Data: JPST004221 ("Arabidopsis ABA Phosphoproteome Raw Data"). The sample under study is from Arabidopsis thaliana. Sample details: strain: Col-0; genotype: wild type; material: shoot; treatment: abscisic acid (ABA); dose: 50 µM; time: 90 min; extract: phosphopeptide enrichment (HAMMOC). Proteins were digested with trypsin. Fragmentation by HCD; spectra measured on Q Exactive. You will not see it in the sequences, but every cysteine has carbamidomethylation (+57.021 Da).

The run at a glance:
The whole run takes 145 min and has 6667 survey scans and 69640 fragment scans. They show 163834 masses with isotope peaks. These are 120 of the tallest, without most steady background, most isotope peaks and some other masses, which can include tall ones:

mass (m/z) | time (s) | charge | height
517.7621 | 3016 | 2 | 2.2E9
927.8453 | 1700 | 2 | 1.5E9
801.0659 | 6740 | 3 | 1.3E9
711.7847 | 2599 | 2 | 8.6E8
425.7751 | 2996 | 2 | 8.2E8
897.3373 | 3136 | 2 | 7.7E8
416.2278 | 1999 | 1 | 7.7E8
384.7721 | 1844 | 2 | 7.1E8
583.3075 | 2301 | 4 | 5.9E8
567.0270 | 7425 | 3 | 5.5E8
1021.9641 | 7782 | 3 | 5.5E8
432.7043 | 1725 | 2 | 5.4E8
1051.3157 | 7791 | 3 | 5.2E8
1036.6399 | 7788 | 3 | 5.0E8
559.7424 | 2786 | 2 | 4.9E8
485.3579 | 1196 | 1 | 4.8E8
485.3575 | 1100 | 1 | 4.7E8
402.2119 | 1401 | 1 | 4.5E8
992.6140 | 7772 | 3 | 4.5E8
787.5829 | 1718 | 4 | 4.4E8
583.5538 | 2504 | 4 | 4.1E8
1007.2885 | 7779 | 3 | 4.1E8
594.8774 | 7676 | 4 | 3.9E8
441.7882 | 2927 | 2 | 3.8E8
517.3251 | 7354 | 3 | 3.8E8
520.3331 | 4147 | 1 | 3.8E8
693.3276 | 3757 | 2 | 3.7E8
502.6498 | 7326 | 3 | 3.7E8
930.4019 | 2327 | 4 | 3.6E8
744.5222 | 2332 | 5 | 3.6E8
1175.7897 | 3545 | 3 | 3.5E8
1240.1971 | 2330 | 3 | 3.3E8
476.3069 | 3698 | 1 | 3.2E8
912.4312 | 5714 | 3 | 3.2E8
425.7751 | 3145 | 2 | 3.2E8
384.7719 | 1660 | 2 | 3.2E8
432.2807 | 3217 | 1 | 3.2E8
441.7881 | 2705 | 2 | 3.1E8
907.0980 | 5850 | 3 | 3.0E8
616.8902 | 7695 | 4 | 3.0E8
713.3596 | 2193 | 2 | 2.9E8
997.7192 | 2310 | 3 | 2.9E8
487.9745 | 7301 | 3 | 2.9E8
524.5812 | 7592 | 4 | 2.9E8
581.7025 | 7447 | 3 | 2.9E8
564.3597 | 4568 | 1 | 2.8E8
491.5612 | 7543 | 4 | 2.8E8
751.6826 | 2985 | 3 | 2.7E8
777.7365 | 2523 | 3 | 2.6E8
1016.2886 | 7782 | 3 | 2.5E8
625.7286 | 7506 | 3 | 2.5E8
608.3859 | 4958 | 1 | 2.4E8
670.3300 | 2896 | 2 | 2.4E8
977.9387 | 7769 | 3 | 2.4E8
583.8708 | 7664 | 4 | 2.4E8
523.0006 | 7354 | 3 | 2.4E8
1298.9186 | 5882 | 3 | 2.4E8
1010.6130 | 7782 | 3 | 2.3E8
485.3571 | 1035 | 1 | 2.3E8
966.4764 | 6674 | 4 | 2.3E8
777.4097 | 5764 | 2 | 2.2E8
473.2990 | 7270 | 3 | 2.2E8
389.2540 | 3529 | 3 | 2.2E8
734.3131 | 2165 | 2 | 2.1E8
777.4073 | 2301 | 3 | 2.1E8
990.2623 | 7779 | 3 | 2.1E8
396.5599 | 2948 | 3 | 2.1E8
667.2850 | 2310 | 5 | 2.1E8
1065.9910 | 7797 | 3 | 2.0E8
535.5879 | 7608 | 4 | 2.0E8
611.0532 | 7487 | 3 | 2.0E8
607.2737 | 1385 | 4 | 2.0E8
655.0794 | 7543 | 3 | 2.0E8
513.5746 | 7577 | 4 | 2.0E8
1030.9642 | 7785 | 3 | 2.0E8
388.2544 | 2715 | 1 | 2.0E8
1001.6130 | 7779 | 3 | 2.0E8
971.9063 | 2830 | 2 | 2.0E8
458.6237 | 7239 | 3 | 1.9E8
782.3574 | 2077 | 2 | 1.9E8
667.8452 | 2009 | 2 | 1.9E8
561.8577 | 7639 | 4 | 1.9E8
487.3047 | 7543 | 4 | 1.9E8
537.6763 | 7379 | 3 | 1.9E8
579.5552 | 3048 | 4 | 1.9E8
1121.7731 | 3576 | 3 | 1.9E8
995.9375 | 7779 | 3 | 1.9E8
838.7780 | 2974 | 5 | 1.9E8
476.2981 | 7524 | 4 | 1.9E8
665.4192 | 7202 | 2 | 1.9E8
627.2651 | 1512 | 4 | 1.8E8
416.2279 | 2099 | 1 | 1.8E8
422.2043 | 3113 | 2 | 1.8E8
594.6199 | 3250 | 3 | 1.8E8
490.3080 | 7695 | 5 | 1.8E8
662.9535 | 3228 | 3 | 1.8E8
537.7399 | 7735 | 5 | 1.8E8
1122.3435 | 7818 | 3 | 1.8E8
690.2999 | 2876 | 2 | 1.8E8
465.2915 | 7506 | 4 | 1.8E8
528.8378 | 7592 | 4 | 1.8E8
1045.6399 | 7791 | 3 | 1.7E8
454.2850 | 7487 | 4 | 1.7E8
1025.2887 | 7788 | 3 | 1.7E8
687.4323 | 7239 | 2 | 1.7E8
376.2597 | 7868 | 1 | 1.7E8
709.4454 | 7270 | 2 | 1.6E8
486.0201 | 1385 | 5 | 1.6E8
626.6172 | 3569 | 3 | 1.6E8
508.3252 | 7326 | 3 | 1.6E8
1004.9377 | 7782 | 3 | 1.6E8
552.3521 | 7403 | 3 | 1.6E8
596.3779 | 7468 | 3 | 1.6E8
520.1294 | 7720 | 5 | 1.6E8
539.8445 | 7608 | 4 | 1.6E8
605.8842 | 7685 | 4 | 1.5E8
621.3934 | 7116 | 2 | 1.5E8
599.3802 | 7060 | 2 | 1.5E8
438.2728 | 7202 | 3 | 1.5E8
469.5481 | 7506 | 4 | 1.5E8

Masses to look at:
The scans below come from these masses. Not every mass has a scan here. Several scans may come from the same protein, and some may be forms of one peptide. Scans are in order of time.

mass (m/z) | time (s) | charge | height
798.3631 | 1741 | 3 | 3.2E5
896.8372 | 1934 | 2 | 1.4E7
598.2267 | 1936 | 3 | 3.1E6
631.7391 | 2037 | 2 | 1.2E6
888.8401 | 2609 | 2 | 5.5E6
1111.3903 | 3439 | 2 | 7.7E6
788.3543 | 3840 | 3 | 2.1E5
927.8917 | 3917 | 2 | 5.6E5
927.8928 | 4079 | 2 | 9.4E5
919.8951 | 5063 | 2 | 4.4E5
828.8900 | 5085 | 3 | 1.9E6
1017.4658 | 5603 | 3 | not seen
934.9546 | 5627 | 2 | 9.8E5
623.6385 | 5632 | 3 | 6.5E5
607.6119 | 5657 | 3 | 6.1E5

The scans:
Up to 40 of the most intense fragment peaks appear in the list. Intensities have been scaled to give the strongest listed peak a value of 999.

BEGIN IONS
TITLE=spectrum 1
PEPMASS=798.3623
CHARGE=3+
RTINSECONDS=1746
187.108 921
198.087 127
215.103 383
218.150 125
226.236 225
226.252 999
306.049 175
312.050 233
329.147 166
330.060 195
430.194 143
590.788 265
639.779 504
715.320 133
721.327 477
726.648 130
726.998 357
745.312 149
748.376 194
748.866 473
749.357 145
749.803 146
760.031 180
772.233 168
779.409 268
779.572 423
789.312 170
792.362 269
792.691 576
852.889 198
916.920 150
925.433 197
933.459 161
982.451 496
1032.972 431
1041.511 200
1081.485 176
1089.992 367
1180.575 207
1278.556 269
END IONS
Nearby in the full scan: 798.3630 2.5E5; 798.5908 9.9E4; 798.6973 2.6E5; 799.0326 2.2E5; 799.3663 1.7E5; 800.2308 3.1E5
Peak assignments: {"a_2": 187.108, "b_2": 215.103, "y_2": 218.150, "b_3": 329.147, "b_4": 430.194, "y_12-H3PO4(2+)": 590.788, "y_12(2+)": 639.779, "y_20(3+)": 726.998, "y_15-H3PO4(2+)": 748.376, "p-H2O(3+)": 792.362, "p-NH3(3+)": 792.691, "y_16-NH3(2+)": 852.889, "y_17-NH3(2+)": 916.920, "y_17(2+)": 925.433, "y_18-H3PO4(2+)": 933.459, "y_18(2+)": 982.451, "y_19(2+)": 1032.972, "y_20-NH3(2+)": 1081.485, "y_20(2+)": 1089.992, "y_12-H3PO4": 1180.575, "y_12": 1278.556}
Peptide call: DVNTNQQTTLPTGGKSNS(+79.97)HDAK [tentative, 45%]; alternatively DVNTNQQTTLPTGGKS(+79.97)NSHDAK [doubtful, 35%]; alternatively DVNTNQQTTLPT(+79.97)GGKSNSHDAK [doubtful, 5%]
The doubt is over which residue is modified.

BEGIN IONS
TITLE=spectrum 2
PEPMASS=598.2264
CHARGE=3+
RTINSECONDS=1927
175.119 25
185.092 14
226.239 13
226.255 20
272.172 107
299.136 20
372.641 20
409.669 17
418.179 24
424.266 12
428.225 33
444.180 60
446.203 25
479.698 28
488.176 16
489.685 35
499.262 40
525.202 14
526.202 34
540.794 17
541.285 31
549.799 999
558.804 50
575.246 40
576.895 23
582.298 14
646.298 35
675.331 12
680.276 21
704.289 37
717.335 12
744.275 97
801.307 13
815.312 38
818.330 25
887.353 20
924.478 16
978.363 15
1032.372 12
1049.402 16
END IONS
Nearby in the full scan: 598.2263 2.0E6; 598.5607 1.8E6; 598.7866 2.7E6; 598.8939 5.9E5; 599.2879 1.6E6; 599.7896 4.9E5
Peak assignments: {"y_1": 175.119, "b_2": 185.092, "y_2": 272.172, "b_3": 299.136, "y_6(2+)": 372.641, "y_4-H3PO4": 428.225, "b_4": 446.203, "y_8(2+)": 488.176, "y_5-H3PO4": 499.262, "y_4": 526.202, "b_5": 575.246, "p-CH4SO(3+)": 576.895, "y_6-H3PO4": 646.298, "y_6-CH4SO": 680.276, "b_6": 704.289, "y_7-H3PO4": 717.335, "y_6": 744.275, "b_7-NH3": 801.307, "y_7": 815.312, "b_7": 818.330, "b_8": 978.363, "b_9-NH3": 1032.372, "b_9": 1049.402}
Peptide call: PSNFEENCAM(+15.99)ASS(+79.97)PR [leaning, 75%]; alternatively PSNFEENCAM(+15.99)AS(+79.97)SPR [doubtful, 25%]
The doubt is over which residue is modified.

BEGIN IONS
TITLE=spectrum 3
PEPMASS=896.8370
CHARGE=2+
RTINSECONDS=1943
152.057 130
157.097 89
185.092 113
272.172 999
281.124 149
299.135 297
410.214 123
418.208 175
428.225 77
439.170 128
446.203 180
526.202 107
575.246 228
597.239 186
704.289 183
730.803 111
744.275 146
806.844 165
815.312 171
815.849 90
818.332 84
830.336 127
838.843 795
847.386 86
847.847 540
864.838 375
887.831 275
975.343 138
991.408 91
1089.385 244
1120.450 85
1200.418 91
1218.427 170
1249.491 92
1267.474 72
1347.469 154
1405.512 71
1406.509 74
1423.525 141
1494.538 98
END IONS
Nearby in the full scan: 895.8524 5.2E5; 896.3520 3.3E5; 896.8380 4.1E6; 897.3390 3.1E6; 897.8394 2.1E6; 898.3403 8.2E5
Peak assignments: {"a_2": 157.097, "b_2": 185.092, "y_2": 272.172, "b_3-H2O": 281.124, "b_3": 299.135, "a_4": 418.208, "y_4-H3PO4": 428.225, "y_3": 439.170, "b_4": 446.203, "y_4": 526.202, "b_5": 575.246, "y_5": 597.239, "b_6": 704.289, "y_6": 744.275, "y_7": 815.312, "b_7": 818.332, "p-H3PO4(2+)": 847.847, "p-CH4SO(2+)": 864.838, "p-H2O(2+)": 887.831, "y_8": 975.343, "y_9-H3PO4": 991.408, "y_9": 1089.385, "y_10-H3PO4": 1120.450, "y_10-H2O": 1200.418, "y_10": 1218.427, "y_11-H3PO4": 1249.491, "b_11": 1267.474, "y_11": 1347.469, "b_13-H3PO4": 1423.525, "y_12": 1494.538}
Peptide call: PSNFEENCAM(+15.99)ASS(+79.97)PR [confident, 98%]

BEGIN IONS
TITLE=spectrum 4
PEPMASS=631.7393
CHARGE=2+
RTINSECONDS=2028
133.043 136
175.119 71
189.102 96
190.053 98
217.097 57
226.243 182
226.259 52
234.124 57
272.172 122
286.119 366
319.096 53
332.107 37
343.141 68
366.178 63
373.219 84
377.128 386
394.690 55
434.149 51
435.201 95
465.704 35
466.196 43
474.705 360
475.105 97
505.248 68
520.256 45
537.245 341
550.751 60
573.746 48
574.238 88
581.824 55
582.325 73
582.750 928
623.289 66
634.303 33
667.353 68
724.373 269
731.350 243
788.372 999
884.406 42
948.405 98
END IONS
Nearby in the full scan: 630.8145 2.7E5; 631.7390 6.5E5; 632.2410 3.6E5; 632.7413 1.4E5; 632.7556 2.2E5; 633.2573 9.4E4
Peak assignments: {"Imm-C(cam)": 133.043, "y_1": 175.119, "b_2-H3PO4": 217.097, "y_2": 272.172, "y_6(2+)": 366.178, "y_3": 373.219, "b_3-H3PO4": 377.128, "y_7(2+)": 394.690, "b_4-H3PO4": 434.149, "y_8-H2O(2+)": 465.704, "y_8-NH3(2+)": 466.196, "y_8(2+)": 474.705, "b_3": 475.105, "y_4": 520.256, "p-H3PO4(2+)": 582.750, "y_5": 634.303, "y_6-CH4SO": 667.353, "y_7-CH4SO": 724.373, "y_6": 731.350, "y_7": 788.372, "y_8-CH4SO": 884.406, "y_8": 948.405}
Peptide call: S(+79.97)FCGPNM(+15.99)TPR [confident, 99%]

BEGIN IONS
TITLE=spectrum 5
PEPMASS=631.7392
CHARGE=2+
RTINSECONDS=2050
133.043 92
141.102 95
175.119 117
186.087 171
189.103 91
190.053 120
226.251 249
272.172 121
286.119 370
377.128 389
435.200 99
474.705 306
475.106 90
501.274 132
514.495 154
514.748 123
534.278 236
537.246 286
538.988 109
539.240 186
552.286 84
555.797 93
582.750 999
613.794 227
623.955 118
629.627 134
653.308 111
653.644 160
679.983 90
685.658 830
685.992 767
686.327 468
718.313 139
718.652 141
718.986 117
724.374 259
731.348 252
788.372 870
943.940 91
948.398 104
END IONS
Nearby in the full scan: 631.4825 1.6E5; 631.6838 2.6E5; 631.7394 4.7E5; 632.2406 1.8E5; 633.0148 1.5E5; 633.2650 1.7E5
Same precursor as scan 4 and at about the same time. Shared peaks include that scan's b_3, y_1, y_2, y_6, y_7, y_8 and y_8(2+).
Peak assignments: {"Imm-C(cam)": 133.043, "y_1": 175.119, "y_2": 272.172, "b_3-H3PO4": 377.128, "y_8(2+)": 474.705, "b_3": 475.106, "y_9-H2O(2+)": 539.240, "p-H3PO4(2+)": 582.750, "y_7-CH4SO": 724.374, "y_6": 731.348, "y_7": 788.372, "y_8": 948.398}
Peptide call: S(+79.97)FCGPNM(+15.99)TPR [confident, 99%]

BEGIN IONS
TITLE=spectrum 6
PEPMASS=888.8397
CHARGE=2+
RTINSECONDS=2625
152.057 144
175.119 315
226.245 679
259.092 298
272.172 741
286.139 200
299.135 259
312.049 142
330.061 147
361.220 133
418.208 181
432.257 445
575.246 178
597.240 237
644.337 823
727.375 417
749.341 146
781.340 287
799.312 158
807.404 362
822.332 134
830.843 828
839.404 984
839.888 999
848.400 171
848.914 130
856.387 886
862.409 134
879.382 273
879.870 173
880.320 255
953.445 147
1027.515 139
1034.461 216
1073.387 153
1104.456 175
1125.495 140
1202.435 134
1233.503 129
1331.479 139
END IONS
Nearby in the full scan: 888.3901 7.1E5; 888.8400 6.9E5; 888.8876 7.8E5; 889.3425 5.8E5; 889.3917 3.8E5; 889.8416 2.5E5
Relative to scan 3, the neutral mass is about 15.99 Da lighter. Shared peaks include that scan's b_3, b_5, y_2 and y_5. Shifted by that mass: scan 3's y_7 to 799.312, y_9 to 1073.387, y_10 to 1202.435, y_11 to 1331.479.
Peak assignments: {"y_1": 175.119, "y_2": 272.172, "b_3": 299.135, "b_5": 575.246, "y_5": 597.240, "y_7": 799.312, "p-NH3(2+)": 880.320, "y_9": 1073.387, "y_10-H3PO4": 1104.456, "y_10": 1202.435, "y_11-H3PO4": 1233.503, "y_11": 1331.479}
Peptide call: PSNFEENCAMASS(+79.97)PR [fairly confident, 95%]

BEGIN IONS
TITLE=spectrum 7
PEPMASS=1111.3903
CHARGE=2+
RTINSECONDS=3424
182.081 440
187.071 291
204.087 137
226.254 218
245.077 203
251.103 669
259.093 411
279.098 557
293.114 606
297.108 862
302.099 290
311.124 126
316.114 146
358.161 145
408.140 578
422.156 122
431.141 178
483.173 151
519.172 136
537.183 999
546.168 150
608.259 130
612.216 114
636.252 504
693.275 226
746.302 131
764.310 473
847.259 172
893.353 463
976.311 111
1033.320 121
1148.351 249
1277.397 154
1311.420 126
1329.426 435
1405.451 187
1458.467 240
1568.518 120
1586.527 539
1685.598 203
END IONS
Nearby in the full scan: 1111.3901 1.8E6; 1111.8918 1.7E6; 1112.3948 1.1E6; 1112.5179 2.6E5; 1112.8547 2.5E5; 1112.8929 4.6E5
Peak assignments: {"y_1": 182.081, "EG internal": 187.071, "DE internal": 245.077, "a_2": 251.103, "EE internal": 259.093, "b_2": 279.098, "YE internal": 293.114, "y_2": 297.108, "DEG internal": 302.099, "EGE internal": 316.114, "EEV internal": 358.161, "b_3": 408.140, "YEE internal": 422.156, "EDEG internal": 431.141, "y_4": 483.173, "b_4-H2O": 519.172, "b_4": 537.183, "a_5": 608.259, "y_5": 612.216, "b_5": 636.252, "b_6": 693.275, "b_7-H2O": 746.302, "b_7": 764.310, "b_8": 893.353, "y_12-H2O": 1311.420, "y_12": 1329.426, "y_13": 1458.467, "y_15-H2O": 1568.518, "y_15": 1586.527, "y_16": 1685.598}
Peptide call: DYEEVGAEGGDDEEDEGEDY [leaning, 80%]; alternatively DYEEVGAEGGDDEDDEGEEY [doubtful, 15%]
The evidence is split between these peptides.

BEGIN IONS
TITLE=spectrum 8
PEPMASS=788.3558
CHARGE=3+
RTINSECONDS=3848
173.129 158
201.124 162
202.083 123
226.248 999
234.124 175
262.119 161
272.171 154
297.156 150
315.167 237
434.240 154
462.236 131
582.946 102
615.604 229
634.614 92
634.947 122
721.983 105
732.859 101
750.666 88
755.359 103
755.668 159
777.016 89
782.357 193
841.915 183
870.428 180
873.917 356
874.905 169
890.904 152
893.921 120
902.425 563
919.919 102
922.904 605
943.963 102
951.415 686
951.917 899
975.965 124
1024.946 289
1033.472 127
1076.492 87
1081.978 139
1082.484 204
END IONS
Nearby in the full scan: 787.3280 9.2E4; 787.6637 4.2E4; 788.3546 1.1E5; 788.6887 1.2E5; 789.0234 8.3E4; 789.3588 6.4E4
Peak assignments: {"a_2": 173.129, "b_2": 201.124, "SN internal": 202.083, "NF-CO internal": 234.124, "NF internal": 262.119, "y_2": 272.171, "b_3-H2O": 297.156, "b_3": 315.167, "a_4": 434.240, "b_4": 462.236, "p-H2O(3+)": 782.357, "y_16-H3PO4(2+)": 873.917, "y_16-CH4SO(2+)": 890.904, "y_17-H3PO4(2+)": 902.425, "y_16(2+)": 922.904, "y_17(2+)": 951.415, "y_17(2+)+i": 951.917, "y_18-H3PO4(2+)": 975.965, "y_18(2+)": 1024.946, "y_20-H3PO4(2+)": 1076.492, "y_19(2+)": 1081.978, "y_19(2+)+i": 1082.484}
Peptide call: LSNFGPADM(+15.99)YSVQSSRGPT(+79.97)PR [doubtful, 35%]; alternatively LSNFGPADM(+15.99)YSVQSS(+79.97)RGPTPR [doubtful, 20%]; alternatively LSNFGPADM(+15.99)YSVQS(+79.97)SRGPTPR [doubtful, 20%]; alternatively LSNFGPADM(+15.99)YS(+79.97)VQSSRGPTPR [doubtful, 15%]
The doubt is over which residue is modified.

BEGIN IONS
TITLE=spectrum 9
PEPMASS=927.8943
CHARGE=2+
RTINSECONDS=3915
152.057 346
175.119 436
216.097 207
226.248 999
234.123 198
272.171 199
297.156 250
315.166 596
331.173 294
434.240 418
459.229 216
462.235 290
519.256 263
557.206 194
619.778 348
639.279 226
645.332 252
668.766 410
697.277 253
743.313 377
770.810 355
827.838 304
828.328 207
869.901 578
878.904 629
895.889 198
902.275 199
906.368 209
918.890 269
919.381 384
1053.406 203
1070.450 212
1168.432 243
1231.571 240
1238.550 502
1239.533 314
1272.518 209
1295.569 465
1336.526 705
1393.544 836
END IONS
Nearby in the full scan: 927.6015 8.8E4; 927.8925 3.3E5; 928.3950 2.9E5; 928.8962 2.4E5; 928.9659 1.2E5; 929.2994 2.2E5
Peak assignments: {"y_1": 175.119, "QS internal": 216.097, "b_3-H2O": 297.156, "b_3": 315.166, "y_3-H3PO4": 331.173, "a_4": 434.240, "y_4-H3PO4": 459.229, "b_4": 462.235, "b_5": 519.256, "y_4": 557.206, "y_11-H3PO4(2+)": 619.778, "y_6-H3PO4": 645.332, "y_11(2+)": 668.766, "y_12(2+)": 697.277, "y_6": 743.313, "y_13(2+)": 770.810, "y_14(2+)": 827.838, "p-H3PO4(2+)": 878.904, "p-CH4SO(2+)": 895.889, "y_7": 906.368, "p-H2O(2+)": 918.890, "p-NH3(2+)": 919.381, "y_8": 1053.406, "y_9-H3PO4": 1070.450, "y_9": 1168.432, "y_11-H3PO4": 1238.550, "y_11-CH4SO": 1272.518, "y_12-H3PO4": 1295.569, "y_11": 1336.526, "y_12": 1393.544}
Peptide call: LSNFGPADM(+15.99)YSVQSS(+79.97)R [leaning, 80%]; alternatively LSNFGPADM(+15.99)YSVQS(+79.97)SR [doubtful, 15%]
The doubt is over which residue is modified.

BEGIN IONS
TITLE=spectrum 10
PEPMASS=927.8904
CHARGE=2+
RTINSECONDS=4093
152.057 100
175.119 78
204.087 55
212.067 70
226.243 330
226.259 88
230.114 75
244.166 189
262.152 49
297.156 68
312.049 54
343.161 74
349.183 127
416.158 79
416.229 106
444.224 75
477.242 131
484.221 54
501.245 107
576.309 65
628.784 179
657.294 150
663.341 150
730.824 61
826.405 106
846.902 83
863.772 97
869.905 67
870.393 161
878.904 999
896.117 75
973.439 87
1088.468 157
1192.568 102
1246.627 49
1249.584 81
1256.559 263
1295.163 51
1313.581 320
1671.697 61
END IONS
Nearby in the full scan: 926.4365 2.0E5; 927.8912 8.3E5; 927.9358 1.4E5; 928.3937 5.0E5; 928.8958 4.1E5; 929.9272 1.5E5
Peak assignments: {"y_1": 175.119, "y_2": 262.152, "b_3-H3PO4": 297.156, "y_3": 349.183, "b_4-H3PO4": 444.224, "y_4": 477.242, "b_5-H3PO4": 501.245, "y_5": 576.309, "y_11(2+)": 628.784, "y_12(2+)": 657.294, "y_6": 663.341, "y_13(2+)": 730.824, "y_7": 826.405, "p-H3PO4(2+)": 878.904, "y_8": 973.439, "y_9": 1088.468, "y_11-CH4SO": 1192.568, "y_12-CH4SO": 1249.584, "y_11": 1256.559, "y_12": 1313.581}
Peptide call: LS(+79.97)NFGPADM(+15.99)YSVQSSR [confident, 99%]

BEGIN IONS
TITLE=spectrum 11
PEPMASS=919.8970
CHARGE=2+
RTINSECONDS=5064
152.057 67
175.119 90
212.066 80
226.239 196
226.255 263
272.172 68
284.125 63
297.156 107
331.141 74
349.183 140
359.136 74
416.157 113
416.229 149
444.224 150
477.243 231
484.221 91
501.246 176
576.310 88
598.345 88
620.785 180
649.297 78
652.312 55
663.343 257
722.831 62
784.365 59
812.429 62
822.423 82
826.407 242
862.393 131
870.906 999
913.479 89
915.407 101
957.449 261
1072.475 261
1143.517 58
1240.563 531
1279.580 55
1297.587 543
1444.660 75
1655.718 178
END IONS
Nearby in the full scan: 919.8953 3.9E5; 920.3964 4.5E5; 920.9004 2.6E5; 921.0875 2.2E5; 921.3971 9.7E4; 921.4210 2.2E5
Compared with scan 10, this peptide measures about 15.99 Da lighter. Shared peaks include that scan's y_1, y_3, y_4, y_5, y_6 and y_7. Shifted by that mass, divided by the ion's charge: scan 10's y_8 to 957.449, y_9 to 1072.475, y_11 to 1240.563, y_11(2+) to 620.785, y_12 to 1297.587.
Peak assignments: {"y_1": 175.119, "PAD internal": 284.125, "b_3-H3PO4": 297.156, "y_3": 349.183, "b_4-H3PO4": 444.224, "y_4": 477.243, "b_5-H3PO4": 501.246, "y_5": 576.310, "y_11(2+)": 620.785, "y_12(2+)": 649.297, "y_6": 663.343, "y_13(2+)": 722.831, "b_8-H3PO4": 784.365, "y_7": 826.407, "p-H3PO4(2+)": 870.906, "b_9-H3PO4": 915.407, "y_8": 957.449, "y_9": 1072.475, "y_10": 1143.517, "y_11": 1240.563, "y_12-H2O": 1279.580, "y_12": 1297.587, "y_13": 1444.660}
Peptide call: LS(+79.97)NFGPADMYSVQSSR [confident, 99%]

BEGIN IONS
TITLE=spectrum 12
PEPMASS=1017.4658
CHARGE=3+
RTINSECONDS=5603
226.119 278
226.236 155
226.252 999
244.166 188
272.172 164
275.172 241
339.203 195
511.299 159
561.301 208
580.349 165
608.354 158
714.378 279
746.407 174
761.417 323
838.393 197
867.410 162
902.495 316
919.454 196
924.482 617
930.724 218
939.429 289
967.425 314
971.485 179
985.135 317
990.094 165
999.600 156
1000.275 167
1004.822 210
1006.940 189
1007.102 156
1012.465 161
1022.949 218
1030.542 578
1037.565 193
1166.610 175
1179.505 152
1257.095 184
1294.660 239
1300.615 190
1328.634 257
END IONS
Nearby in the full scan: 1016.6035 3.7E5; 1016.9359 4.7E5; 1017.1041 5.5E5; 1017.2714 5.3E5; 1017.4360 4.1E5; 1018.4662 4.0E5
Peak assignments: {"y_2": 272.172, "y_5": 561.301, "y_7": 761.417, "y_8": 924.482, "y_25(3+)": 939.429, "y_19(2+)": 1030.542, "y_9": 1037.565, "y_10": 1166.610, "y_12": 1294.660, "y_24(2+)": 1328.634}
Peptide call: SFCGPNM(+15.99)T(+79.97)PRPSNLTGAEIYSLSTTPR [leaning, 75%]; alternatively S(+79.97)FCGPNM(+15.99)TPRPSNLTGAEIYSLSTTPR [doubtful, 10%]
The doubt is over which residue is modified.

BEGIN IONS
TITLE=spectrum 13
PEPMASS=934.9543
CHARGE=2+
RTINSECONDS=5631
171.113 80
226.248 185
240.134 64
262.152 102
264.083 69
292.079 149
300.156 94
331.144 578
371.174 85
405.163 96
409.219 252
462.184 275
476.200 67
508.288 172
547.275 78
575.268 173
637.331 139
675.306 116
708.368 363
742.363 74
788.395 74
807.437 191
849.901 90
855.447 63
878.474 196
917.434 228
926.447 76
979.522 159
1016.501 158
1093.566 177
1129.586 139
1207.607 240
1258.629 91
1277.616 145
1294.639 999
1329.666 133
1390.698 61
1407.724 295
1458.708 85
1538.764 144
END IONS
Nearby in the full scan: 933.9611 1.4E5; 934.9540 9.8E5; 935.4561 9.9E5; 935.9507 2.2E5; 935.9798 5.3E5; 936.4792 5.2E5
Peak assignments: {"b_2": 171.113, "y_2": 262.152, "CM-CO internal": 264.083, "CM internal": 292.079, "VAE internal": 300.156, "b_3": 331.144, "CMI internal": 405.163, "y_3": 409.219, "b_4": 462.184, "y_4": 508.288, "a_5": 547.275, "b_5": 575.268, "y_5": 637.331, "y_6": 708.368, "y_7": 807.437, "y_15(2+)": 849.901, "y_8": 878.474, "p-NH3(2+)": 926.447, "y_9": 979.522, "y_10": 1093.566, "y_11": 1207.607, "y_12-NH3": 1277.616, "y_12": 1294.639, "y_13-NH3": 1390.698, "y_13": 1407.724, "y_14": 1538.764}
Peptide call: AVCMISNNTAVAEVFSR [confident, 99%]

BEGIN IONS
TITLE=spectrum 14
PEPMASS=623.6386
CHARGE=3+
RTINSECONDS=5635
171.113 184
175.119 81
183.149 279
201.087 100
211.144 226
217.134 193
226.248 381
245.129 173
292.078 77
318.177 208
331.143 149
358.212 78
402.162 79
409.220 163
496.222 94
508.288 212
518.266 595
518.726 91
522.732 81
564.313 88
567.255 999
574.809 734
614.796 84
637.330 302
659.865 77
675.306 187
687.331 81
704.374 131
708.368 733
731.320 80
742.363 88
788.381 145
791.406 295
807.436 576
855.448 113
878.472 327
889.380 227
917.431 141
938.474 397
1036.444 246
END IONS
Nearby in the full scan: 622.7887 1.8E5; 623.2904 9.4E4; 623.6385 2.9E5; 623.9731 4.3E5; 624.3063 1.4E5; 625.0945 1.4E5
Same neutral mass as scan 13, in a different charge state and at about the same time. Recurring here: scan 13's b_2, b_3, y_3, y_4, y_5, y_6, y_7 and y_8.
Peak assignments: {"b_2": 171.113, "y_1": 175.119, "b_3": 331.143, "y_3": 409.220, "y_4": 508.288, "y_5": 637.330, "y_6": 708.368, "y_7": 807.436, "y_8": 878.472}
Peptide call: AVCMISNNTAVAEVFSR [confident, 99%]
Likely also present: LGELEAELVEINANNDK, charge 3, m/z 624.32; its peaks: y_6 675.306, b_7 742.363, b_8 855.448, y_8 917.431

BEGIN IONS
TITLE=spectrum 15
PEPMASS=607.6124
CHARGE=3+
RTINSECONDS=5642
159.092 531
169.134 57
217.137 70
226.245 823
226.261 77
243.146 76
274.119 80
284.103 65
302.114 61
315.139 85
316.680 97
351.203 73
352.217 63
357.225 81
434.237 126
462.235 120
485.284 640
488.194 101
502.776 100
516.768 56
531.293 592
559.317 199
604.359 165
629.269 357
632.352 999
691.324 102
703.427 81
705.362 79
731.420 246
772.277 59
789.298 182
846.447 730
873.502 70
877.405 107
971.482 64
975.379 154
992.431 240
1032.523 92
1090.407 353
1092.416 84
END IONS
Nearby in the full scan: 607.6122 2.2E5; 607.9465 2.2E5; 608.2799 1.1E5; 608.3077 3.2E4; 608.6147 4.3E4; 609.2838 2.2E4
Peak assignments: {"Imm-W": 159.092, "b_4(2+)": 243.146, "DW-CO internal": 274.119, "DW internal": 302.114, "y_5(2+)": 315.139, "b_5(2+)": 316.680, "y_3": 351.203, "b_3": 357.225, "y_4-H3PO4": 434.237, "b_4": 485.284, "y_7(2+)": 488.194, "b_8(2+)": 516.768, "y_5-H3PO4": 531.293, "a_5": 604.359, "y_5": 629.269, "b_5": 632.352, "y_6-H3PO4": 691.324, "a_6": 703.427, "b_6": 731.420, "y_6-NH3": 772.277, "y_6": 789.298, "b_7": 846.447, "y_7-H3PO4": 877.405, "y_7": 975.379, "y_8-H3PO4": 992.431, "b_8": 1032.523, "y_8": 1090.407}
Peptide call: RTVQFVDWCPT(+79.97)GFK [confident, 99%]

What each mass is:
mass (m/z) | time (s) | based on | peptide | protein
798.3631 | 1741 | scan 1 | DVNTNQQTTLPTGGKSNS(+79.97)HDAK (site uncertain) | PIN3
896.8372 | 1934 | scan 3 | PSNFEENCAM(+15.99)ASS(+79.97)PR | PIN3
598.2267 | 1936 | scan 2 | PSNFEENCAM(+15.99)ASS(+79.97)PR (site uncertain) | PIN3
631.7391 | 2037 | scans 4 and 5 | S(+79.97)FCGPNM(+15.99)TPR | PIN3
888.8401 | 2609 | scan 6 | PSNFEENCAMASS(+79.97)PR | PIN3
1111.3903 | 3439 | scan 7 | DYEEVGAEGGDDEEDEGEDY (uncertain) | TUBA5, if the peptide is right
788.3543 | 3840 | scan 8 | LSNFGPADM(+15.99)YSVQSSRGPT(+79.97)PR (site uncertain) | PIN3 (or a close relative)
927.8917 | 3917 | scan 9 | LSNFGPADM(+15.99)YSVQSS(+79.97)R (site uncertain) | PIN3 (or a close relative)
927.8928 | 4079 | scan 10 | LS(+79.97)NFGPADM(+15.99)YSVQSSR | PIN3 (or a close relative)
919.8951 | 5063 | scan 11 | LS(+79.97)NFGPADMYSVQSSR | PIN3 (or a close relative)
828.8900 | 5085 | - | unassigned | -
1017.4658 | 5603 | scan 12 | SFCGPNM(+15.99)T(+79.97)PRPSNLTGAEIYSLSTTPR (site uncertain) | PIN3
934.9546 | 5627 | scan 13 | AVCMISNNTAVAEVFSR | TUBA5 (or a close relative)
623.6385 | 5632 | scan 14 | AVCMISNNTAVAEVFSR | TUBA5 (or a close relative)
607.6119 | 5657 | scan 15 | RTVQFVDWCPT(+79.97)GFK | TUBA5

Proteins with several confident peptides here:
- Scans 1, 2, 3, 4, 5, 6, 8, 9, 10, 11 and 12: 6 peptides of Auxin efflux carrier component 3 (PIN3, Q9S7Z8). These scans cover residues 215-241, 261-296 and 333-354 of its 640 residues. 2 of the peptides could also come from a close relative.
- Scans 13, 14 and 15: 2 peptides of Tubulin alpha-5 chain (TUBA5, B9DHQ0). These scans cover residues 339-352 and 374-390 of its 450 residues. 1 of the peptides could also come from a close relative. Scan 7 may belong here too.